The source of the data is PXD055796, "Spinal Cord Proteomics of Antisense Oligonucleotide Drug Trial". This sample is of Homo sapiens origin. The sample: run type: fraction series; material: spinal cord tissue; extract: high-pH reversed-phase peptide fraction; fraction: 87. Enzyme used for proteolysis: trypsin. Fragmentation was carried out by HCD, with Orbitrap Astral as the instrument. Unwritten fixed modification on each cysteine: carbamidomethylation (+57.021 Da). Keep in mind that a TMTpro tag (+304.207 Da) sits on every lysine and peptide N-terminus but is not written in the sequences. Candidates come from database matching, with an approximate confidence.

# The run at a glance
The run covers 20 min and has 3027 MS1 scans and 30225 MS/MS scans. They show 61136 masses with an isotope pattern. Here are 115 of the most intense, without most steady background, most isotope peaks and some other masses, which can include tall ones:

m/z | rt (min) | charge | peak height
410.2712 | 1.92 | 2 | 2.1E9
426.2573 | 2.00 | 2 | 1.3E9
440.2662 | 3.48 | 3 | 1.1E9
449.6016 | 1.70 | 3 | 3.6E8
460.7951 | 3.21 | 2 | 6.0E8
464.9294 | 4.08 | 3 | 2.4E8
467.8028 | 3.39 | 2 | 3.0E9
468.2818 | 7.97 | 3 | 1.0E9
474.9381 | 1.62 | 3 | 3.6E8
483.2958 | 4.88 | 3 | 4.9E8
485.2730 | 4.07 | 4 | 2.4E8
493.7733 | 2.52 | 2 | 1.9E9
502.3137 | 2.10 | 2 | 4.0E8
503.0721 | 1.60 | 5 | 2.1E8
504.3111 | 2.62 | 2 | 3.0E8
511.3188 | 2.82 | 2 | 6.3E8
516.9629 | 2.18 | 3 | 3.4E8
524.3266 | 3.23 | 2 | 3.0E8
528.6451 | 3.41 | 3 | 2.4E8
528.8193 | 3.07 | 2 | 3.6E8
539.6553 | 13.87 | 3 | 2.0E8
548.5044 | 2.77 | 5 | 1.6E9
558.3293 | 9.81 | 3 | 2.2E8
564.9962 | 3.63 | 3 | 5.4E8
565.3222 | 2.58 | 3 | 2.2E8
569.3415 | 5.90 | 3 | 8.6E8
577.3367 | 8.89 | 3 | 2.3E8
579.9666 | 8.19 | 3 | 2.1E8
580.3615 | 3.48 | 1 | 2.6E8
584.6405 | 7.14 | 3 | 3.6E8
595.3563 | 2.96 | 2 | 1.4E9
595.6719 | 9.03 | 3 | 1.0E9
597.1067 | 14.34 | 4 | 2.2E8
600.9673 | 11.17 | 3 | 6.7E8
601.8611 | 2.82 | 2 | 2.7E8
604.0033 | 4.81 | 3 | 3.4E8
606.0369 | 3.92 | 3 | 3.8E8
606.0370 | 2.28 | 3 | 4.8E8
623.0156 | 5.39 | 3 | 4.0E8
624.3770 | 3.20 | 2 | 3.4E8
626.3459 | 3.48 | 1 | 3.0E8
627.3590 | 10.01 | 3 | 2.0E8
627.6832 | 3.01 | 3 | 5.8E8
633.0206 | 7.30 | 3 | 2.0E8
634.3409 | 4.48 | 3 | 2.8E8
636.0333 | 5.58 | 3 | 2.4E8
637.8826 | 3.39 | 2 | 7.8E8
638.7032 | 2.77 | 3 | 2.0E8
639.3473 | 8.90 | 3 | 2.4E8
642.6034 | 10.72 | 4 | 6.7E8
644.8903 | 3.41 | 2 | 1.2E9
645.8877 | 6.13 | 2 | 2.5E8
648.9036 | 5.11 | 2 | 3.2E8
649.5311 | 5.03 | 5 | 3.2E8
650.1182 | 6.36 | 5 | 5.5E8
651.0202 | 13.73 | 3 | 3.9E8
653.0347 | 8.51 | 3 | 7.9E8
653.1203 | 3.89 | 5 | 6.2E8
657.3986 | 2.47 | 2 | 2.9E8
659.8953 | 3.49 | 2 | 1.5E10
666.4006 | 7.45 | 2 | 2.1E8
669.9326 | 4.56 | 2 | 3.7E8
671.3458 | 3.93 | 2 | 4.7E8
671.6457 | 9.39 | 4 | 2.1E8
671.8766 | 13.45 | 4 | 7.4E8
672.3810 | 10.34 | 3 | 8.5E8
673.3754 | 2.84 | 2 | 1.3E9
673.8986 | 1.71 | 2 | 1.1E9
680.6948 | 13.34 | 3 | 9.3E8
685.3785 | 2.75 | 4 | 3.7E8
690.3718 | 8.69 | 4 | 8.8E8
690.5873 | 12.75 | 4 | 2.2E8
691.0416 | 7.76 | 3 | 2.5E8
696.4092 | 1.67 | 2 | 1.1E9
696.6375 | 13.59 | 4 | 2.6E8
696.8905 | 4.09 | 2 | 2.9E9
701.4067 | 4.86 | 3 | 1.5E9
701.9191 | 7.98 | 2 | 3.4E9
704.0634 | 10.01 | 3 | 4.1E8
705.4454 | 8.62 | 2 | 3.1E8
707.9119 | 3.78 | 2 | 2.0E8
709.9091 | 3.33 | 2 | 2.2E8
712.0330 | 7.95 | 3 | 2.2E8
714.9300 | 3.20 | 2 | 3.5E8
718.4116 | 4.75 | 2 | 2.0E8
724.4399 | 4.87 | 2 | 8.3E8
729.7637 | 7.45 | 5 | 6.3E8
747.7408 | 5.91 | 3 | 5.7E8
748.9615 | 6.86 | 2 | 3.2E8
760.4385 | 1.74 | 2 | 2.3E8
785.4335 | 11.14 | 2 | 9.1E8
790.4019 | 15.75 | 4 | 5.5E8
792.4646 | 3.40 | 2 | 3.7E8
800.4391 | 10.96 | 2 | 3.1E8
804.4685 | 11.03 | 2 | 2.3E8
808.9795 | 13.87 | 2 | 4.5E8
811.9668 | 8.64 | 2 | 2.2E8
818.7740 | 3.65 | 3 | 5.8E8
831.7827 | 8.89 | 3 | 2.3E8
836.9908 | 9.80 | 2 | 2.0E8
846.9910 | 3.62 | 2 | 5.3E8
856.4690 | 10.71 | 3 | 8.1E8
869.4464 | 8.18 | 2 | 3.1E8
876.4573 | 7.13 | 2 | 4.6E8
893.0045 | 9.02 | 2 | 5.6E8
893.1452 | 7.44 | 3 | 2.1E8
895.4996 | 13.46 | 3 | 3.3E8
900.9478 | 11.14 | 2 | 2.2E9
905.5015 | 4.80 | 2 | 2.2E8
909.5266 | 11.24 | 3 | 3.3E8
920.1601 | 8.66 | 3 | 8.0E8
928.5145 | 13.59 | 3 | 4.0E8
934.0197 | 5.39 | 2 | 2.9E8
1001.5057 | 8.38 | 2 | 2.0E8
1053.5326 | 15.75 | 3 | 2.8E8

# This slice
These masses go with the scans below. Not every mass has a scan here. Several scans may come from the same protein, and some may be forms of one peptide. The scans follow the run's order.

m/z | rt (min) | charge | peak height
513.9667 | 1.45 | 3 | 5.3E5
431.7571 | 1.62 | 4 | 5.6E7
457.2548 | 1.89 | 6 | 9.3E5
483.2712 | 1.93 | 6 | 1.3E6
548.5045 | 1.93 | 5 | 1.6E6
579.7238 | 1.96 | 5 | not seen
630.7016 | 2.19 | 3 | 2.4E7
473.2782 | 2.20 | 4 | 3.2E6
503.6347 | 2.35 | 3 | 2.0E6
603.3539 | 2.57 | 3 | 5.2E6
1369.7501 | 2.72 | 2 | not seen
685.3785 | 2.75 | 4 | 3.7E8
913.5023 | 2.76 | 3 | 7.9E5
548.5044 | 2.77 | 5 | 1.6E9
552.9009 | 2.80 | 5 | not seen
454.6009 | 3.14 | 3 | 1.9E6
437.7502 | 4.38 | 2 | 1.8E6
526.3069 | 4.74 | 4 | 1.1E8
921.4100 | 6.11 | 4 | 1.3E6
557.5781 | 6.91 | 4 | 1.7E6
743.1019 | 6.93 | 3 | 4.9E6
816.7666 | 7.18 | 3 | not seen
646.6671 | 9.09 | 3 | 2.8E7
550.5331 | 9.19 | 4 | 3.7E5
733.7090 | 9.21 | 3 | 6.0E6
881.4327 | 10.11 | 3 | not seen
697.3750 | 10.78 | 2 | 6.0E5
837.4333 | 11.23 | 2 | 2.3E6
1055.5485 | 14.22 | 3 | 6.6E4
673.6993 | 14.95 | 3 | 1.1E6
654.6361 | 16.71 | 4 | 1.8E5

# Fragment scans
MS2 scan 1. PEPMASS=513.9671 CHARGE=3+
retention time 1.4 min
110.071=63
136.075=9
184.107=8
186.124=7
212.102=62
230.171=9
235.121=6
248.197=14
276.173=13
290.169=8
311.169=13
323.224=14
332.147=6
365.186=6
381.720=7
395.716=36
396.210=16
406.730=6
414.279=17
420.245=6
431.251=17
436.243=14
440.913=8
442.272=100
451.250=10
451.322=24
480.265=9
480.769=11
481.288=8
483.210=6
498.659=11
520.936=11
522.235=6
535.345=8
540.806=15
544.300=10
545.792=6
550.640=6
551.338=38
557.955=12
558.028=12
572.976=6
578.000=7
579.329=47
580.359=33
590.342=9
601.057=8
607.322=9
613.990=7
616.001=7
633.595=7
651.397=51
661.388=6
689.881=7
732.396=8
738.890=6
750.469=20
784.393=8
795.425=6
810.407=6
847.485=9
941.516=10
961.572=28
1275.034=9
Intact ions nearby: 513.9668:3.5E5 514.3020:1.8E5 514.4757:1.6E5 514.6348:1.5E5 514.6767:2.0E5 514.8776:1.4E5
Matches:
* HHPNVAEK: 99%
Peak assignments: 451.32 (y1); 580.36 (y2); 651.40 (y3); 750.47 (y4); 961.57 (y6); 481.29 (y6++); 442.27 (b1); 579.33 (b2); 290.17 (b2++); 395.72 (b4++); 480.77 (b6++); 847.49 (y5-NH3); 540.81 (y7-H2O++); 436.24 (b5-H2O++); 414.28 (a1); 551.34 (a2); 184.11 (int PN-CO); 212.10 (int PN); 235.12 (int HP); 311.17 (int PNV); 110.07 (imm H)

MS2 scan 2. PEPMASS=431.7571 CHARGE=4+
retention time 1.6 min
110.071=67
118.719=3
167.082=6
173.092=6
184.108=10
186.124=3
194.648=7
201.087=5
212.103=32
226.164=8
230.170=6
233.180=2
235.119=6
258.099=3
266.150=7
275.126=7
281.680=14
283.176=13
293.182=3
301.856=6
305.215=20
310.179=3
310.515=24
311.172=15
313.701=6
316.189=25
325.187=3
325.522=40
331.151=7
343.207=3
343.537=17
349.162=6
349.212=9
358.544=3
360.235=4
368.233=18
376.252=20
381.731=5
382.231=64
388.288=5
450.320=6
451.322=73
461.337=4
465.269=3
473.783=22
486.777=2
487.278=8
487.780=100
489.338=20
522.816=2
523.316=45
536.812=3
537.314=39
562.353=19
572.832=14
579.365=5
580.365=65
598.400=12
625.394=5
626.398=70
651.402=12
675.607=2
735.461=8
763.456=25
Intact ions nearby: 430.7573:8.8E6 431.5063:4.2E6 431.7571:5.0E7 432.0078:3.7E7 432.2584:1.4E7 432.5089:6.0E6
Against scan 1, the neutral mass is about 184.12 Da heavier. Recurring here: scan 1's y1, y2 and y3. Moved by the same mass, divided by the ion's charge: scan 1's b1 to 626.40 (b3 here), b2 to 763.46 (b4 here), b2++ to 382.23 (b4++ here), b4++ to 487.78 (b6++ here), b6++ to 572.83 (b8++ here).
Matches:
* AIHHPNVAEK: 99%
Peak assignments: 451.32 (y1); 226.16 (y1++); 580.37 (y2); 651.40 (y3); 376.25 (b1); 489.34 (b2); 626.40 (b3); 313.70 (b3++); 763.46 (b4); 382.23 (b4++); 487.78 (b6++); 325.52 (b6+++); 537.31 (b7++); 358.54 (b7+++); 572.83 (b8++); 562.35 (y2-H2O); 281.68 (y2-H2O++); 461.34 (a2); 598.40 (a3); 735.46 (a4); 173.09 (int AE-CO); 184.11 (int PN-CO); 201.09 (int AE); 212.10 (int PN); 235.12 (int HP); 275.13 (int HH); 311.17 (int PNV); 349.16 (int HPN); 110.07 (imm H); 305.22 (whole tag)

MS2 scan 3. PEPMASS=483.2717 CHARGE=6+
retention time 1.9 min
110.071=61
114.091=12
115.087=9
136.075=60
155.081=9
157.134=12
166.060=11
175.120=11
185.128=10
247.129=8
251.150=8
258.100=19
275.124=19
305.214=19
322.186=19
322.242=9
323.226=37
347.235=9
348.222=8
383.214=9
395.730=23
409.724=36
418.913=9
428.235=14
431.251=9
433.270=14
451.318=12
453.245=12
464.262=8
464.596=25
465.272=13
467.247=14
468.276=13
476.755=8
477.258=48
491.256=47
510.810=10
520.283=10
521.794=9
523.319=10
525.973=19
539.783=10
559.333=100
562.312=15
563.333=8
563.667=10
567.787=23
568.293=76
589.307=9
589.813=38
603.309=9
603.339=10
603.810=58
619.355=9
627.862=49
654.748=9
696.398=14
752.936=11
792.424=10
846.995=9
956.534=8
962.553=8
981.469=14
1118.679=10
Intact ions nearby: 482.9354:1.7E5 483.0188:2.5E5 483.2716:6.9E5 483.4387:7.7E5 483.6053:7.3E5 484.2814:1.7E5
Matches:
* RDQNYPGAIAIHHPNVAEKR: 99%
Peak assignments: 175.12 (y1); 510.81 (y6++); 559.33 (y7++); 627.86 (y8++); 418.91 (y8+++); 696.40 (y9++); 464.60 (y9+++); 752.94 (y10++); 525.97 (y11+++); 563.67 (y12+++); 409.72 (b4++); 491.26 (b5++); 539.78 (b6++); 568.29 (b7++); 603.81 (b8++); 619.36 (y8-NH3++); 155.08 (int PG); 157.13 (int AI-CO); 185.13 (int AI); 247.13 (int HH-CO); 251.15 (int IH); 275.12 (int HH); 322.19 (int AIH); 523.32 (int PGAIAI); 110.07 (imm H); 136.08 (imm Y); 305.21 (whole tag)

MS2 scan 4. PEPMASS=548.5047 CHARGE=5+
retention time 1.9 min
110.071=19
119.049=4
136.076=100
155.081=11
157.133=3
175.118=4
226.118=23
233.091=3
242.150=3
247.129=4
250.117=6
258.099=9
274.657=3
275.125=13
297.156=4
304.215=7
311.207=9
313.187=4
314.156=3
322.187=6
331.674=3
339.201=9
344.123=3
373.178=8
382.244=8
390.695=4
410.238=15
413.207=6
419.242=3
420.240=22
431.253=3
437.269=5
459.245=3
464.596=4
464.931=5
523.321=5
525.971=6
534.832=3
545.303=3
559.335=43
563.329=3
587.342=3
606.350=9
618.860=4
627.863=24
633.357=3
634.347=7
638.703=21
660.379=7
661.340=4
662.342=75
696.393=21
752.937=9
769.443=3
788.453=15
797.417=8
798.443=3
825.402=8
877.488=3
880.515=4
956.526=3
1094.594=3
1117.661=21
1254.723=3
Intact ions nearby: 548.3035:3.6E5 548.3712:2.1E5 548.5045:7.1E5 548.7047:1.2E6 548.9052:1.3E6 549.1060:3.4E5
Against scan 3, this peptide measures about 156.10 Da lighter. Shared peaks include scan 3's y1, y7++, y8++, y9++, y9+++, y10++ and y11+++.
Matches:
* DQNYPGAIAIHHPNVAEKR: 99%
Peak assignments: 175.12 (y1); 304.22 (y2++); 1117.66 (y7); 559.34 (y7++); 1254.72 (y8); 627.86 (y8++); 696.39 (y9++); 464.60 (y9+++); 752.94 (y10++); 788.45 (y11++); 525.97 (y11+++); 880.52 (y13++); 587.34 (y13+++); 606.35 (y14+++); 638.70 (y15+++); 420.24 (b1); 662.34 (b3); 825.40 (b4); 618.86 (y8-H2O++); 634.35 (a3); 155.08 (int PG); 226.12 (int PGA); 242.15 (int GAI); 247.13 (int HH-CO); 275.13 (int HH); 313.19 (int GAIA); 322.19 (int AIH); 339.20 (int PGAI); 410.24 (int PGAIA); 459.25 (int AIHH); 523.32 (int PGAIAI); 110.07 (imm H); 136.08 (imm Y); 464.93 (y9+++ isotope)

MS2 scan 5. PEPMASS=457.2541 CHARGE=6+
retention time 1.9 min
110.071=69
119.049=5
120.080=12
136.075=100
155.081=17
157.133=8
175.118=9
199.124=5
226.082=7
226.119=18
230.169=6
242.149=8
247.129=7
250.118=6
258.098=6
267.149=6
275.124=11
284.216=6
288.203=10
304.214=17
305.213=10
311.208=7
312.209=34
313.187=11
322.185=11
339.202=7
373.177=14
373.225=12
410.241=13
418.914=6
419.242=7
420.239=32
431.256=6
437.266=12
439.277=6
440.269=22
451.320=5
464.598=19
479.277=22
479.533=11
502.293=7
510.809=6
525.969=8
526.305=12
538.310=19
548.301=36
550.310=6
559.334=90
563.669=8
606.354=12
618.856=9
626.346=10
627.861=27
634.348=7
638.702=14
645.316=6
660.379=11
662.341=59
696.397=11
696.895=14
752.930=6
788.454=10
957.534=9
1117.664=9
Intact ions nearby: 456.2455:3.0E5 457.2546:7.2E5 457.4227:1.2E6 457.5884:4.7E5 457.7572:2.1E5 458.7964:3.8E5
Same neutral mass as scan 4, in a different charge state and at about the same time. Shared peaks include scan 4's y8++, y9++, y9+++, y10++, y11++, y11+++, y14+++ and y15+++.
Matches:
* DQNYPGAIAIHHPNVAEKR: 99%
Peak assignments: 175.12 (y1); 304.21 (y2++); 510.81 (y6++); 1117.66 (y7); 559.33 (y7++); 373.23 (y7+++); 627.86 (y8++); 418.91 (y8+++); 696.40 (y9++); 464.60 (y9+++); 752.93 (y10++); 502.29 (y10+++); 788.45 (y11++); 525.97 (y11+++); 563.67 (y12+++); 606.35 (y14+++); 638.70 (y15+++); 420.24 (b1); 548.30 (b2); 662.34 (b3); 618.86 (y8-H2O++); 645.32 (b3-NH3); 634.35 (a3); 155.08 (int PG); 226.12 (int PGA); 242.15 (int GAI); 247.13 (int HH-CO); 275.12 (int HH); 313.19 (int GAIA); 322.19 (int AIH); 339.20 (int PGAI); 410.24 (int PGAIA); 110.07 (imm H); 136.08 (imm Y); 305.21 (whole tag); 526.31 (y11+++ isotope); 696.90 (y9++ isotope)

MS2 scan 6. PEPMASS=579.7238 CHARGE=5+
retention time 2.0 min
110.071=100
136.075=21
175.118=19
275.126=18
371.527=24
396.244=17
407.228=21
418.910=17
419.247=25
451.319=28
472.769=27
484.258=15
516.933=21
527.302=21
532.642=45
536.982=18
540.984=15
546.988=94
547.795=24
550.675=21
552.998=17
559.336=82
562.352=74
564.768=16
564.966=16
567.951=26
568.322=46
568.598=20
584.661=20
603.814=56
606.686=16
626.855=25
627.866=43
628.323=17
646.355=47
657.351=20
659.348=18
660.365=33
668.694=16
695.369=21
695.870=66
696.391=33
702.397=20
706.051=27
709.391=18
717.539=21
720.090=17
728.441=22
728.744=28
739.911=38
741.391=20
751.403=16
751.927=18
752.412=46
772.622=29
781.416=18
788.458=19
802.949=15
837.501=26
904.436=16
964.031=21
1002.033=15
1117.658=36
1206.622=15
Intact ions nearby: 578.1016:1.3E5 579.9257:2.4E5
Same neutral mass as scan 3, in a different charge state and at about the same time. The peaks in common include that scan's b8++, y1, y7++, y8++, y8+++ and y9++.
Matches:
* RDQNYPGAIAIHHPNVAEKR: 90%
Peak assignments: 175.12 (y1); 1117.66 (y7); 559.34 (y7++); 627.87 (y8++); 418.91 (y8+++); 696.39 (y9++); 788.46 (y11++); 1206.62 (b8); 603.81 (b8++); 660.37 (b9++); 695.87 (b10++); 752.41 (b11++); 110.07 (imm H); 136.08 (imm Y); 419.25 (y8+++ isotope)

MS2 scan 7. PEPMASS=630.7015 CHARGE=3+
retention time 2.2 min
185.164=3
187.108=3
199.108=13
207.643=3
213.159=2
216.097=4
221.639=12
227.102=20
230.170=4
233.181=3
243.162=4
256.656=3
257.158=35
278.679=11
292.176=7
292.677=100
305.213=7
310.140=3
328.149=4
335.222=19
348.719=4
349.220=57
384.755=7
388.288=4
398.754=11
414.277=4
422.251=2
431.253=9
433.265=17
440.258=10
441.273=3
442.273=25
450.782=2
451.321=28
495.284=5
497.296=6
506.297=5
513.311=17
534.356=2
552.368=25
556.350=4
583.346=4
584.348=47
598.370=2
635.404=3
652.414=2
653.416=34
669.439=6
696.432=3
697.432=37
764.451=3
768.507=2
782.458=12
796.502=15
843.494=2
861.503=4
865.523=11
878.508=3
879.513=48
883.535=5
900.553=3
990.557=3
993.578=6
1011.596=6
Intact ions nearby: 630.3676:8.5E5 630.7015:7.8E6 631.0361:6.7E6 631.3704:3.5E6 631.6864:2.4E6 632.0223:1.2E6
Matches:
* HAALVSQPETTK: 99%
Peak assignments: 451.32 (y1); 552.37 (y2); 653.42 (y3); 782.46 (y4); 879.51 (y5); 440.26 (y5++); 442.27 (b1); 221.64 (b1++); 513.31 (b2); 257.16 (b2++); 584.35 (b3); 292.68 (b3++); 697.43 (b4); 349.22 (b4++); 796.50 (b5); 398.75 (b5++); 883.54 (b6); 1011.60 (b7); 506.30 (b7++); 534.36 (y2-H2O); 635.40 (y3-H2O); 764.45 (y4-H2O); 861.50 (y5-H2O); 431.25 (y5-H2O++); 495.28 (y6-H2O++); 865.52 (b6-H2O); 433.27 (b6-H2O++); 993.58 (b7-H2O); 497.30 (b7-H2O++); 414.28 (a1); 556.35 (a3); 669.44 (a4); 768.51 (a5); 185.16 (int LV-CO); 187.11 (int VS); 199.11 (int PE-CO); 213.16 (int LV); 216.10 (int SQ); 227.10 (int PE); 310.14 (int PET-H2O); 328.15 (int PET); 305.21 (whole tag)

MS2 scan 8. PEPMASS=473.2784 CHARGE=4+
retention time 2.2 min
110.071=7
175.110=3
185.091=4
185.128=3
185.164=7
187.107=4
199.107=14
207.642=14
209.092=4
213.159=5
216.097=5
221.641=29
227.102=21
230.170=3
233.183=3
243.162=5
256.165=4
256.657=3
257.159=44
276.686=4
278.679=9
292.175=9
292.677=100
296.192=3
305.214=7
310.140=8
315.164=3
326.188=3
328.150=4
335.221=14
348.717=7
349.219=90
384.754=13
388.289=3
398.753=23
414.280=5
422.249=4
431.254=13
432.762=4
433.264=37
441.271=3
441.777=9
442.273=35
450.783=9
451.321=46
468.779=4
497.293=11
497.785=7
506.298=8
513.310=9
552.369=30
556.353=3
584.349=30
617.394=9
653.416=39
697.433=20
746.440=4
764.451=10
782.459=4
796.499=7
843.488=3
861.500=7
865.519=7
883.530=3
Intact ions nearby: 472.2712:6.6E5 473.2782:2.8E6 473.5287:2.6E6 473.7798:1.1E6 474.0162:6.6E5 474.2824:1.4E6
The same neutral mass as scan 7, in a different charge state and at about the same time. Recurring here: scan 7's b5, b5++, b6, b7++, y1, y2, y3 and y4.
Matches:
* HAALVSQPETTK: 99%
Peak assignments: 451.32 (y1); 552.37 (y2); 276.69 (y2++); 653.42 (y3); 782.46 (y4); 442.27 (b1); 221.64 (b1++); 513.31 (b2); 257.16 (b2++); 584.35 (b3); 292.68 (b3++); 697.43 (b4); 349.22 (b4++); 796.50 (b5); 398.75 (b5++); 883.53 (b6); 506.30 (b7++); 764.45 (y4-H2O); 861.50 (y5-H2O); 431.25 (y5-H2O++); 865.52 (b6-H2O); 433.26 (b6-H2O++); 497.29 (b7-H2O++); 497.79 (b7-NH3++); 414.28 (a1); 556.35 (a3); 468.78 (precursor-H2O++++); 185.13 (int AL); 185.16 (int LV-CO); 187.11 (int VS); 199.11 (int PE-CO); 209.09 (int PE-H2O); 213.16 (int LV); 216.10 (int SQ); 227.10 (int PE); 256.17 (int AAL); 310.14 (int PET-H2O); 315.16 (int VSQ); 328.15 (int PET); 110.07 (imm H); 305.21 (whole tag)

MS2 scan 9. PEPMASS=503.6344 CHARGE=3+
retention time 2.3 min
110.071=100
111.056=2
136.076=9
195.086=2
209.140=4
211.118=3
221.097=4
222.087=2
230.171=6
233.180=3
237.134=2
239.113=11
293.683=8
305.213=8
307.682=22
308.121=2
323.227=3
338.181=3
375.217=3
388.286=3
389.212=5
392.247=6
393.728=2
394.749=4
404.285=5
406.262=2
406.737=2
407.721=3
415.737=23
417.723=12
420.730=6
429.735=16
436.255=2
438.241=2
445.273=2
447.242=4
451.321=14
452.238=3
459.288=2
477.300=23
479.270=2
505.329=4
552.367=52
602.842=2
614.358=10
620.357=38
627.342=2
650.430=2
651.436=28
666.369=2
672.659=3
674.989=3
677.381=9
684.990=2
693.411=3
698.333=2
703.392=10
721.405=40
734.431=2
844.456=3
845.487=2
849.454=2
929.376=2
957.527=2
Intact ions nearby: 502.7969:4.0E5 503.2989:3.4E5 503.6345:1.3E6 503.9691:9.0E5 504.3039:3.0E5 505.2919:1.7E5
Matches:
* SLDTHVTK: 99%
Peak assignments: 451.32 (y1); 552.37 (y2); 651.44 (y3); 394.75 (y4++); 445.27 (y5++); 392.25 (b1); 505.33 (b2); 620.36 (b3); 721.41 (b4); 429.74 (b5++); 957.53 (b6); 479.27 (b6++); 703.39 (b4-H2O); 420.73 (b5-H2O++); 693.41 (a4); 209.14 (int HV-CO); 211.12 (int TH-CO); 237.13 (int HV); 239.11 (int TH); 338.18 (int THV); 110.07 (imm H); 305.21 (whole tag)

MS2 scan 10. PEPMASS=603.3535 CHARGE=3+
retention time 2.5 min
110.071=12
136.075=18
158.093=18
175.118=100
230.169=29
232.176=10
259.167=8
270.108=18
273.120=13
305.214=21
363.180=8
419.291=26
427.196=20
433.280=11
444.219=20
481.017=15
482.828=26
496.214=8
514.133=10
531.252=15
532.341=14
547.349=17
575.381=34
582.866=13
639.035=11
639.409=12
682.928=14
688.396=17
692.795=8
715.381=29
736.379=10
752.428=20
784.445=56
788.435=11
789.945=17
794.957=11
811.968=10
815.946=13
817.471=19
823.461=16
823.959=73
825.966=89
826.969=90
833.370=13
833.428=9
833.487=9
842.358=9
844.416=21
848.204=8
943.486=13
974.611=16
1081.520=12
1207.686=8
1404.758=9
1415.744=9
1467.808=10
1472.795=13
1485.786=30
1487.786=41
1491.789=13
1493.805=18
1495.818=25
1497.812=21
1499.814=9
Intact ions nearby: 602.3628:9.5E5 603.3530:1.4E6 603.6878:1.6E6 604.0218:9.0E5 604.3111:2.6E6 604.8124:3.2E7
Matches:
* QKVEALSPGDR: 99%
Peak assignments: 175.12 (y1); 444.22 (y4); 531.25 (y5); 715.38 (y7); 844.42 (y8); 943.49 (y9); 688.40 (y10++); 433.28 (b1); 482.83 (b3++); 547.35 (b4++); 582.87 (b5++); 639.41 (b6++); 682.93 (b7++); 817.47 (b10++); 158.09 (y1-NH3); 273.12 (y2-NH3); 427.20 (y4-NH3); 270.11 (int PGD); 305.21 (whole tag)

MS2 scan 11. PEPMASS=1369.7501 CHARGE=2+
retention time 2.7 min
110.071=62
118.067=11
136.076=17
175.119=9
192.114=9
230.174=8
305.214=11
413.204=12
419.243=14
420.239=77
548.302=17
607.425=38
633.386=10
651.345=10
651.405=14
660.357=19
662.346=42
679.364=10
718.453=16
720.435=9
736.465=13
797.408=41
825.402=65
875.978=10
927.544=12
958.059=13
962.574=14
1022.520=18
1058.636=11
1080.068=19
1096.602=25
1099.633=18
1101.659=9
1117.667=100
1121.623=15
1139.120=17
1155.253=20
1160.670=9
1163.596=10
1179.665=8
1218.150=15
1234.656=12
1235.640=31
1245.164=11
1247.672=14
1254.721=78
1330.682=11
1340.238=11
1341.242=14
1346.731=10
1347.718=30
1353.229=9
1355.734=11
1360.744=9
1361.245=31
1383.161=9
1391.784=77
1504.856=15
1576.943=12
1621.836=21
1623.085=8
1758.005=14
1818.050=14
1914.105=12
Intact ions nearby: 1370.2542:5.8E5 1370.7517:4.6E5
Same neutral mass as scan 4, in a different charge state. Shared peaks include that scan's b1, b3, b4, y1, y7 and y8.
Matches:
* DQNYPGAIAIHHPNVAEKR: 99%
Peak assignments: 175.12 (y1); 607.43 (y2); 736.47 (y3); 1117.67 (y7); 1254.72 (y8); 1391.78 (y9); 1504.86 (y10); 1914.11 (y15); 420.24 (b1); 548.30 (b2); 662.35 (b3); 825.40 (b4); 1163.60 (b8); 1234.66 (b9); 1347.72 (b10); 1621.84 (b12); 718.45 (y3-H2O); 1099.63 (y7-H2O); 1330.68 (b10-NH3); 797.41 (a4); 1360.74 (precursor-H2O++); 1361.25 (precursor-NH3++); 633.39 (int AEK); 110.07 (imm H); 136.08 (imm Y); 305.21 (whole tag)

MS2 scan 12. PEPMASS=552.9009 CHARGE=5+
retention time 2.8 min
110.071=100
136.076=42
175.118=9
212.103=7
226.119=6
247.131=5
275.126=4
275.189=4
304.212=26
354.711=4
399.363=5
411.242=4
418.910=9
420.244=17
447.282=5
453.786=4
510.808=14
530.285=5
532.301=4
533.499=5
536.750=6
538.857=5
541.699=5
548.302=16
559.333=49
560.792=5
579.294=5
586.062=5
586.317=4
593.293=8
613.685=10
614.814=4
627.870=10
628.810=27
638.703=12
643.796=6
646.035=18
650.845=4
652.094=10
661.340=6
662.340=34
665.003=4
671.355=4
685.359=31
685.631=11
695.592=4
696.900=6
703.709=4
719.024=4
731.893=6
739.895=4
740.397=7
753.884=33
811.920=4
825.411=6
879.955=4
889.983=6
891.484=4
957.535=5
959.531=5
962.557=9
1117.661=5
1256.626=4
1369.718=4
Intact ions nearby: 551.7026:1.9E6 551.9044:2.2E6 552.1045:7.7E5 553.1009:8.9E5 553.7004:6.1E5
Matches: no confident match

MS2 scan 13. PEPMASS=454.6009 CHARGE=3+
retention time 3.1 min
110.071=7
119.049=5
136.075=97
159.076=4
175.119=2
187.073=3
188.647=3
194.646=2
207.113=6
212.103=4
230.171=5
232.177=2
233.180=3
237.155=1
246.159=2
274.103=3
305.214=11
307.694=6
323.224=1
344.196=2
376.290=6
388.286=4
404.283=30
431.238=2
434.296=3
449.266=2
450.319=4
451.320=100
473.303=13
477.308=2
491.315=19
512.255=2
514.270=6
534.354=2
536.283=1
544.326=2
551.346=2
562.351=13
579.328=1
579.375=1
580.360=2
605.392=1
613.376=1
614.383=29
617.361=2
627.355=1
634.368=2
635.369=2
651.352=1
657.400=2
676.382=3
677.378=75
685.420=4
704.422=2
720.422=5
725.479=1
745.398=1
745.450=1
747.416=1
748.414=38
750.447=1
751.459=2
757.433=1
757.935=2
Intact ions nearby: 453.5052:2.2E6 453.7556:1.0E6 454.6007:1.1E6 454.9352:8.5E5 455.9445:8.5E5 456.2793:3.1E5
Matches:
* AVSEGYK: 60%
Peak assignments: 451.32 (y1); 614.38 (y2); 307.69 (y2++); 562.35 (b3); 748.41 (b5); 434.30 (y1-NH3); 534.35 (a3); 720.42 (a5); 159.08 (int EG-CO); 187.07 (int EG); 274.10 (int SEG); 136.08 (imm Y); 305.21 (whole tag)

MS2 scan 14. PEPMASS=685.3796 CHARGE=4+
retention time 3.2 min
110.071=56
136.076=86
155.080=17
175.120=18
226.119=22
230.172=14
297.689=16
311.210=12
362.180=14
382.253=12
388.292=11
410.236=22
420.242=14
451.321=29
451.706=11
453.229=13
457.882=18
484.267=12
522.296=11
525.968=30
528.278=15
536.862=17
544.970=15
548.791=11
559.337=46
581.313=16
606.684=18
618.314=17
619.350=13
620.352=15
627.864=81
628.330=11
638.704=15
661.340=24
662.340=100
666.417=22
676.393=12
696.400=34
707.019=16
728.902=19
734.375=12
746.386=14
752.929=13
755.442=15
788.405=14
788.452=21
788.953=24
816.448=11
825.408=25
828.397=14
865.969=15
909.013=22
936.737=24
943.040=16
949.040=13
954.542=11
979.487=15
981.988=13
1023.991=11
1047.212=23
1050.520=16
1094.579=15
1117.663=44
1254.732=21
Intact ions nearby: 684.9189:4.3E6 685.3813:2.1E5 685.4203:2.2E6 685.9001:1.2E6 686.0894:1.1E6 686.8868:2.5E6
Same neutral mass as scan 4, at another charge. The peaks in common include that scan's y7++, y8, y8++, y9++, y10++, y11++, y11+++ and y15+++.
Matches:
* DQNYPGAIAIHHPNVAEKR: 99%
Peak assignments: 175.12 (y1); 1117.66 (y7); 559.34 (y7++); 1254.73 (y8); 627.86 (y8++); 696.40 (y9++); 752.93 (y10++); 788.45 (y11++); 525.97 (y11+++); 909.01 (y14++); 638.70 (y15+++); 420.24 (b1); 662.34 (b3); 825.41 (b4); 979.49 (b6); 1050.52 (b7); 619.35 (y8-NH3++); 949.04 (y15-NH3++); 734.38 (b11-NH3++); 155.08 (int PG); 226.12 (int PGA); 110.07 (imm H); 136.08 (imm Y); 788.95 (y11++ isotope)

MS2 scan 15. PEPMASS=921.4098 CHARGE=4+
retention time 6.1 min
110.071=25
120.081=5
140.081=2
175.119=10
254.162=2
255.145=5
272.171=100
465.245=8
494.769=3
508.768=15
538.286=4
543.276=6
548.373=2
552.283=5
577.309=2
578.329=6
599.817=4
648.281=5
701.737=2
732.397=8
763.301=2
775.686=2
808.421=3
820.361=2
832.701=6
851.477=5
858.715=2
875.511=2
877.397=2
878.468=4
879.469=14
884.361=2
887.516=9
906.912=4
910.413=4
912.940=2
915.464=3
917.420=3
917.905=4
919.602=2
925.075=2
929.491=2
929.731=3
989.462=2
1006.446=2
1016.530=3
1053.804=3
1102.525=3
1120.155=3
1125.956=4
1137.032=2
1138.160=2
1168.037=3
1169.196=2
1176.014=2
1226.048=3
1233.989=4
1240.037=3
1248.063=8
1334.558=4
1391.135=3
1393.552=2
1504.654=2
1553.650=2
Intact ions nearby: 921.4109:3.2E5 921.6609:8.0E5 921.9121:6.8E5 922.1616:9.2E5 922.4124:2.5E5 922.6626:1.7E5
Matches:
* CLPGFHSLSEGGCRPCTCNPAGSLDTCDPR: 90%
Peak assignments: 175.12 (y1); 272.17 (y2); 648.28 (y5); 763.30 (y6); 1125.96 (y20++); 1233.99 (y22++); 465.25 (b1); 578.33 (b2); 732.40 (b4); 879.47 (b5); 1016.53 (b6); 508.77 (b6++); 552.28 (b7++); 1248.06 (b19++); 254.16 (y2-H2O); 255.15 (y2-NH3); 543.28 (b7-H2O++); 599.82 (b8-H2O++); 851.48 (a5); 110.07 (imm H); 120.08 (imm F)

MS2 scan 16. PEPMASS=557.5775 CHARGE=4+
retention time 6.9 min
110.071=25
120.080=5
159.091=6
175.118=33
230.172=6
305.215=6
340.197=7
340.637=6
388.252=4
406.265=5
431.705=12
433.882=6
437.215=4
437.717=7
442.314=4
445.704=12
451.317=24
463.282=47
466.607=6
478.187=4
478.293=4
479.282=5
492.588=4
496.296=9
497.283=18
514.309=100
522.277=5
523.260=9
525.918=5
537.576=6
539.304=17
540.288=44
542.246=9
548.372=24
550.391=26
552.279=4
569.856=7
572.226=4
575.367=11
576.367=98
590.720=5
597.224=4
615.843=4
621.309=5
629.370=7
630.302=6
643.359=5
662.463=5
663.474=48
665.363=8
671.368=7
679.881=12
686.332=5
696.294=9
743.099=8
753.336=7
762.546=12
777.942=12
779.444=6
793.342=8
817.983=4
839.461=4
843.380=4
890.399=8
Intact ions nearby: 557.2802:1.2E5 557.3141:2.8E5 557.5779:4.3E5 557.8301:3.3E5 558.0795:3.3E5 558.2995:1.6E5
Matches:
* TGLPPVTDENHVIVK: 99%
Peak assignments: 451.32 (y1); 550.39 (y2); 663.47 (y3); 762.55 (y4); 629.37 (y8++); 679.88 (y9++); 777.94 (y11++); 406.27 (b1); 463.28 (b2); 576.37 (b3); 839.46 (b13++); 671.37 (y9-NH3++); 548.37 (a3); 743.10 (precursor+++); 542.25 (int PVTDE); 110.07 (imm H); 305.22 (whole tag)

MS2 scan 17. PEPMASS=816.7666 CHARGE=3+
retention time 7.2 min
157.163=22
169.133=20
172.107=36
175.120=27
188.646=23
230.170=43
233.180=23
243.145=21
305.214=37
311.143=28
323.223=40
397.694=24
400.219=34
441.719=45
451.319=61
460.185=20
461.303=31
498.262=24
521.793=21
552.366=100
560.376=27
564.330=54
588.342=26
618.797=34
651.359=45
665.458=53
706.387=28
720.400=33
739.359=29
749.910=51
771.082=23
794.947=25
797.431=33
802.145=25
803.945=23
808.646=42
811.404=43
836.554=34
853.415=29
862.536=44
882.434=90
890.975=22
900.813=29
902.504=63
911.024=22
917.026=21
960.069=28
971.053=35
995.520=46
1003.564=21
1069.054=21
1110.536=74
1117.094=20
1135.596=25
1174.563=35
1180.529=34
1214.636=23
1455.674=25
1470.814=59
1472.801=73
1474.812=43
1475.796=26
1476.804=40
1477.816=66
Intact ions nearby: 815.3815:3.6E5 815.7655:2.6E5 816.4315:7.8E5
Matches:
* TGTSCALDCGAGIGRITK with an M+2 precursor: 90%
Peak assignments: 451.32 (y1); 552.37 (y2); 665.46 (y3); 564.33 (b3); 651.36 (b4); 811.40 (b5); 882.43 (b6); 995.52 (b7); 1110.54 (b8); 1455.67 (b12); 460.19 (int CALD); 305.21 (whole tag)

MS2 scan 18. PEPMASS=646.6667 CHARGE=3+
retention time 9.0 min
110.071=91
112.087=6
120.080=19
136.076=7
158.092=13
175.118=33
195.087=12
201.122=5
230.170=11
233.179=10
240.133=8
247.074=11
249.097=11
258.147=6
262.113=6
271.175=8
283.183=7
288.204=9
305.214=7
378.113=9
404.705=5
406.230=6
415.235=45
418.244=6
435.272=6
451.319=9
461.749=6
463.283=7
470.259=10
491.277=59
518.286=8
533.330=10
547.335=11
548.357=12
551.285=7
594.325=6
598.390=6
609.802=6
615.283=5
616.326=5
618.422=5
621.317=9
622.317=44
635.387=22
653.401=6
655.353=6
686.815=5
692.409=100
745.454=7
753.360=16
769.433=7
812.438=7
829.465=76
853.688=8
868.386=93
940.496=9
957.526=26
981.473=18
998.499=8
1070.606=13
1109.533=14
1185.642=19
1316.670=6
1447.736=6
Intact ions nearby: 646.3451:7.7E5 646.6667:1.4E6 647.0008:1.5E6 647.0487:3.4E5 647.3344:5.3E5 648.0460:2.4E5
Matches:
* GEMMDLQHGSLFLR: 99%
Peak assignments: 175.12 (y1); 288.20 (y2); 435.27 (y3); 548.36 (y4); 635.39 (y5); 692.41 (y6); 829.47 (y7); 415.24 (y7++); 957.53 (y8); 1070.61 (y9); 1185.64 (y10); 1316.67 (y11); 1447.74 (y12); 491.28 (b2); 622.32 (b3); 753.36 (b4); 868.39 (b5); 981.47 (b6); 1109.53 (b7); 158.09 (y1-NH3); 271.18 (y2-NH3); 418.24 (y3-NH3); 812.44 (y7-NH3); 406.23 (y7-H2O++); 940.50 (y8-NH3); 470.26 (y8-H2O++); 615.28 (b8-NH3++); 686.82 (b10-H2O++); 463.28 (a2); 594.33 (a3); 195.09 (int HG); 201.12 (int SL); 240.13 (int GSL-H2O); 247.07 (int MD); 258.15 (int GSL); 378.11 (int MMD); 110.07 (imm H); 112.09 (imm R-NH3); 120.08 (imm F); 305.21 (whole tag)

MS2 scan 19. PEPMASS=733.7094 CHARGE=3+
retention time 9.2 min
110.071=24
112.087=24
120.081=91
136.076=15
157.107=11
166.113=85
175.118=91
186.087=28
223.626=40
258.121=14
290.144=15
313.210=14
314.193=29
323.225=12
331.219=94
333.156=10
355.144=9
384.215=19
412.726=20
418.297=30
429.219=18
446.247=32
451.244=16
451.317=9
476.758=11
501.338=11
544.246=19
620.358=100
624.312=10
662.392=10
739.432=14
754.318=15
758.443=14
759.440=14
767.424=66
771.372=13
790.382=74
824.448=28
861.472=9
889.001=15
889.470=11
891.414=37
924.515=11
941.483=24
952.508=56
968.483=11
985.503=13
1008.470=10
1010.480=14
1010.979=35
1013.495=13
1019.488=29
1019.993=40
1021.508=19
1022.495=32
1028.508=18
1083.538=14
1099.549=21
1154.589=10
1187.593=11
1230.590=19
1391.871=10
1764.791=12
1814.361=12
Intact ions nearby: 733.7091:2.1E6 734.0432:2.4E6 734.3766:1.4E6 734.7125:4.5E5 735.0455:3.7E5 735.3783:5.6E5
Matches:
* ISDFGQMASGLNIDDRR: 99%
Peak assignments: 175.12 (y1); 331.22 (y2); 166.11 (y2++); 446.25 (y3); 223.63 (y3++); 451.24 (y7++); 624.31 (y11++); 790.38 (y14++); 891.41 (y16++); 418.30 (b1); 620.36 (b3); 767.42 (b4); 824.45 (b5); 952.51 (b6); 1083.54 (b7); 1154.59 (b8); 157.11 (y1-H2O); 313.21 (y2-H2O); 314.19 (y2-NH3); 429.22 (y3-NH3); 544.25 (y4-NH3); 771.37 (y6-NH3); 941.48 (y8-NH3); 1028.51 (y9-NH3); 1099.55 (y10-NH3); 1230.59 (y11-NH3); 1764.79 (y16-NH3); 739.43 (a4); 924.52 (a6); 186.09 (int GQ); 333.16 (int FGQ); 112.09 (imm R-NH3); 120.08 (imm F)

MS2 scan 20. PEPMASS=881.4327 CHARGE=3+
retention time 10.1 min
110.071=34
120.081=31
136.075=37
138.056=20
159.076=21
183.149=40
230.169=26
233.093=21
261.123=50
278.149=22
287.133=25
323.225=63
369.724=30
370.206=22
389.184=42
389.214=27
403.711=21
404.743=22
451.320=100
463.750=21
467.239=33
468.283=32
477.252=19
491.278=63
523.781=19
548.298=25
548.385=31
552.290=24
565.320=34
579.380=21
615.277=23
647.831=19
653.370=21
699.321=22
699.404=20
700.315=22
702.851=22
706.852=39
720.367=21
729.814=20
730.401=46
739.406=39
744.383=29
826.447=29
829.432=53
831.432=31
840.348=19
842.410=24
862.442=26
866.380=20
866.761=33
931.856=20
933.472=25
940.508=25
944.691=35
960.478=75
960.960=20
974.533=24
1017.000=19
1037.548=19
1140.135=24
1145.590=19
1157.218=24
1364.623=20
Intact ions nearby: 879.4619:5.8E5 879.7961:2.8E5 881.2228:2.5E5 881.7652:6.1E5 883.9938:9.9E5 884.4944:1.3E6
Matches:
* ADGPWEPYQFYSASCQK: 99%
Peak assignments: 451.32 (y1); 579.38 (y2); 739.41 (y3); 370.21 (y3++); 826.45 (y4); 647.83 (y8++); 491.28 (b2); 548.30 (b3); 831.43 (b5); 960.48 (b6); 702.85 (y9-H2O++); 389.18 (int PYQ); 120.08 (imm F); 136.08 (imm Y)

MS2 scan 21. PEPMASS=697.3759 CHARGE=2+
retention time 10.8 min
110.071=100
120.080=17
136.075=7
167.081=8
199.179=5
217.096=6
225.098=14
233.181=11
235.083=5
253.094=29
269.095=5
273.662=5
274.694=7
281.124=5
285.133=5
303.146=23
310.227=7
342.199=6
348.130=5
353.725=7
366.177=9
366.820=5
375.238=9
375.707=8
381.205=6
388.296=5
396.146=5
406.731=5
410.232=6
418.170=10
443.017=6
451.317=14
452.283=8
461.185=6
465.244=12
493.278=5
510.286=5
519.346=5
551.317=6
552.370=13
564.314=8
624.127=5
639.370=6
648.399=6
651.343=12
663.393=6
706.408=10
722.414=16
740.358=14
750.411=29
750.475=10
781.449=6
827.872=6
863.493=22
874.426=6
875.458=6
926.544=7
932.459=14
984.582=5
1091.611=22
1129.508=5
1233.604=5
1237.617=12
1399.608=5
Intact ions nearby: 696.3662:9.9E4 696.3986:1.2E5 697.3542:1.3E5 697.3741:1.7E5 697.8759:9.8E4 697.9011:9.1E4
Matches:
* CVSVLIDHF: 99%
Peak assignments: 303.15 (y2); 418.17 (y3); 465.24 (b1); 564.31 (b2); 651.34 (b3); 750.41 (b4); 863.49 (b5); 1091.61 (b7); 285.13 (y2-H2O); 722.41 (a4); 342.20 (int LID); 366.18 (int IDH); 110.07 (imm H); 120.08 (imm F)

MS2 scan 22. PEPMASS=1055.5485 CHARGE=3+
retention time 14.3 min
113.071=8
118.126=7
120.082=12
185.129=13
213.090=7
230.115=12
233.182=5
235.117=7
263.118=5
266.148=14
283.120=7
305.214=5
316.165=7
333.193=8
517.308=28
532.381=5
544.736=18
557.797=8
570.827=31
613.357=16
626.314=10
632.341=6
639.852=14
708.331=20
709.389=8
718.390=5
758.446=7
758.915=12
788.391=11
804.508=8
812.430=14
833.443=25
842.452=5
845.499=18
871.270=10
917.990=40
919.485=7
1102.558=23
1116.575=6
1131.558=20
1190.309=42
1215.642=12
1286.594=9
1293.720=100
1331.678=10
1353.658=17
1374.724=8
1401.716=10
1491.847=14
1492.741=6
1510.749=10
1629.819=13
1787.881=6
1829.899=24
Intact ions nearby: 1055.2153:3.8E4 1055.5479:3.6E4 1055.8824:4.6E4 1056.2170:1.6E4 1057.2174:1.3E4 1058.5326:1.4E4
Matches:
* DFYKN[Deamidated]GTVMAPDLPEMLDLAGTR with an M+1 precursor: 75%
Peak assignments: 333.19 (y3); 517.31 (y5); 632.34 (y6); 1102.56 (y10); 1215.64 (y11); 1629.82 (y15); 1829.90 (y17); 718.39 (b7++); 833.44 (b9++); 316.17 (y3-NH3); 709.39 (b7-H2O++); 758.92 (b8-H2O++); 230.12 (int AGT); 120.08 (imm F); 305.21 (whole tag)

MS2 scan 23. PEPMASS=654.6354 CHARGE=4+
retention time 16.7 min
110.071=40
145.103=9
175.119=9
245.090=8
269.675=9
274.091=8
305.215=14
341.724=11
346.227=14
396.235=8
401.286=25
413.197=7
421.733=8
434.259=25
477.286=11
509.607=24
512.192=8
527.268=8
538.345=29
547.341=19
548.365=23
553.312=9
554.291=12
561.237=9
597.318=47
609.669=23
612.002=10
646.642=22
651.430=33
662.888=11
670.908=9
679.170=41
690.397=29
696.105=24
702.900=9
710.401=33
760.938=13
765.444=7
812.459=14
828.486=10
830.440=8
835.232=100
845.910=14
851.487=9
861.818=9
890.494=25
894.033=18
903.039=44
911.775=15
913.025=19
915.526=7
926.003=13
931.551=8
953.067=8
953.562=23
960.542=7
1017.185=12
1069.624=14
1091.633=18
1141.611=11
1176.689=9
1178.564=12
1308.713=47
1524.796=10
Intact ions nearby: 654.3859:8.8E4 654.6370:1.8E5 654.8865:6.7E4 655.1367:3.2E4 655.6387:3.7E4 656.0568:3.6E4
Matches:
* EYITPFIRPVMQALLHIIR with an M+1 precursor: 99%
Peak assignments: 175.12 (y1); 401.29 (y3); 538.35 (y4); 269.68 (y4++); 651.43 (y5); 953.07 (y16++); 434.26 (b1); 597.32 (b2); 710.40 (b3); 662.89 (b8++); 760.94 (b10++); 890.49 (b12++); 926.00 (b13++); 1176.69 (y10-NH3); 894.03 (y15-NH3++); 702.90 (b9-NH3++); 110.07 (imm H); 305.22 (whole tag); 953.56 (y16++ isotope)

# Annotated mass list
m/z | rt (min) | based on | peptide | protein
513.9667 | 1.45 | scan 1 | HHPNVAEK | Protease 1 (P15636) of Achromobacter lyticus, a contaminant
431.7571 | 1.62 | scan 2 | AIHHPNVAEK | Protease 1 (P15636) of Achromobacter lyticus, a contaminant
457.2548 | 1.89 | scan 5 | DQNYPGAIAIHHPNVAEKR | Protease 1 (P15636) of Achromobacter lyticus, a contaminant
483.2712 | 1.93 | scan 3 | RDQNYPGAIAIHHPNVAEKR | Protease 1 (P15636) of Achromobacter lyticus, a contaminant
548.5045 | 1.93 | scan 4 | DQNYPGAIAIHHPNVAEKR | Protease 1 (P15636) of Achromobacter lyticus, a contaminant
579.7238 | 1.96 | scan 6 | RDQNYPGAIAIHHPNVAEKR | Protease 1 (P15636) of Achromobacter lyticus, a contaminant
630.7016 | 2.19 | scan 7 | HAALVSQPETTK | MAP2
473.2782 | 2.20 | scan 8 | HAALVSQPETTK | MAP2
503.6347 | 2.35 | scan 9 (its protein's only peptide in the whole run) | SLDTHVTK | TTLL12 (rests on one peptide)
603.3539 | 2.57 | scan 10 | QKVEALSPGDR | PITRM1
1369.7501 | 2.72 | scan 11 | DQNYPGAIAIHHPNVAEKR | Protease 1 (P15636) of Achromobacter lyticus, a contaminant
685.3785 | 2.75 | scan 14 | DQNYPGAIAIHHPNVAEKR | Protease 1 (P15636) of Achromobacter lyticus, a contaminant
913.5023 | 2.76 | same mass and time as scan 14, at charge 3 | DQNYPGAIAIHHPNVAEKR | Protease 1 (P15636) of Achromobacter lyticus, a contaminant
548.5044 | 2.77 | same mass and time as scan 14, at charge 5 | DQNYPGAIAIHHPNVAEKR | Protease 1 (P15636) of Achromobacter lyticus, a contaminant
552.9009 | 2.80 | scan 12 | not assigned | -
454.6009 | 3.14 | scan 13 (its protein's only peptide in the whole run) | AVSEGYK (uncertain) | CDA, if the peptide is right (rests on one peptide)
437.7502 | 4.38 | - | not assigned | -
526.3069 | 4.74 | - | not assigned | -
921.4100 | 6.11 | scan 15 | CLPGFHSLSEGGCRPCTCNPAGSLDTCDPR | LAMC3
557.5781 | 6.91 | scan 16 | TGLPPVTDENHVIVK | MAP2
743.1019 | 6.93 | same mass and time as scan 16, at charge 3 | TGLPPVTDENHVIVK | MAP2
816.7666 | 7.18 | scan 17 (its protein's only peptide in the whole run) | TGTSCALDCGAGIGRITK with an M+2 precursor | NTMT1 (rests on one peptide)
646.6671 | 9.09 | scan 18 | GEMMDLQHGSLFLR | LDHA
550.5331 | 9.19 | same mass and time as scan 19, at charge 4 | ISDFGQMASGLNIDDRR | MAP2
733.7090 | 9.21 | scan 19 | ISDFGQMASGLNIDDRR | MAP2
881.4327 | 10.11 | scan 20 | ADGPWEPYQFYSASCQK | LAMC3
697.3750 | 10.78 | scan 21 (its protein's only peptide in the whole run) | CVSVLIDHF | TJP1 (rests on one peptide)
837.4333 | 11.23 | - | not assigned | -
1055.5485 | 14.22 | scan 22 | DFYKN[Deamidated]GTVMAPDLPEMLDLAGTR with an M+1 precursor (uncertain) | MAP2, if the peptide is right
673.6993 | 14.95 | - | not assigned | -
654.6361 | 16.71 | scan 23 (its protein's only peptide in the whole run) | EYITPFIRPVMQALLHIIR with an M+1 precursor | IPO7 (rests on one peptide)

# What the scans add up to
- Scans 1, 2, 3, 4, 5, 6, 11 and 14: 4 peptides of Protease 1 (P15636, Achromobacter lyticus), a common contaminant. These scans cover residues 342-361 of its 653 residues.
- Scans 7, 8, 16 and 19: 3 peptides of Microtubule-associated protein 2 (MAP2, P11137). These scans cover residues 194-205, 845-859 and 1050-1066 of its 1827 residues. Scan 22 may belong here too.
- Scans 15 and 20: 2 peptides of Laminin subunit gamma-3 (LAMC3, Q9Y6N6). These scans cover residues 153-169 and 415-444 of its 1575 residues.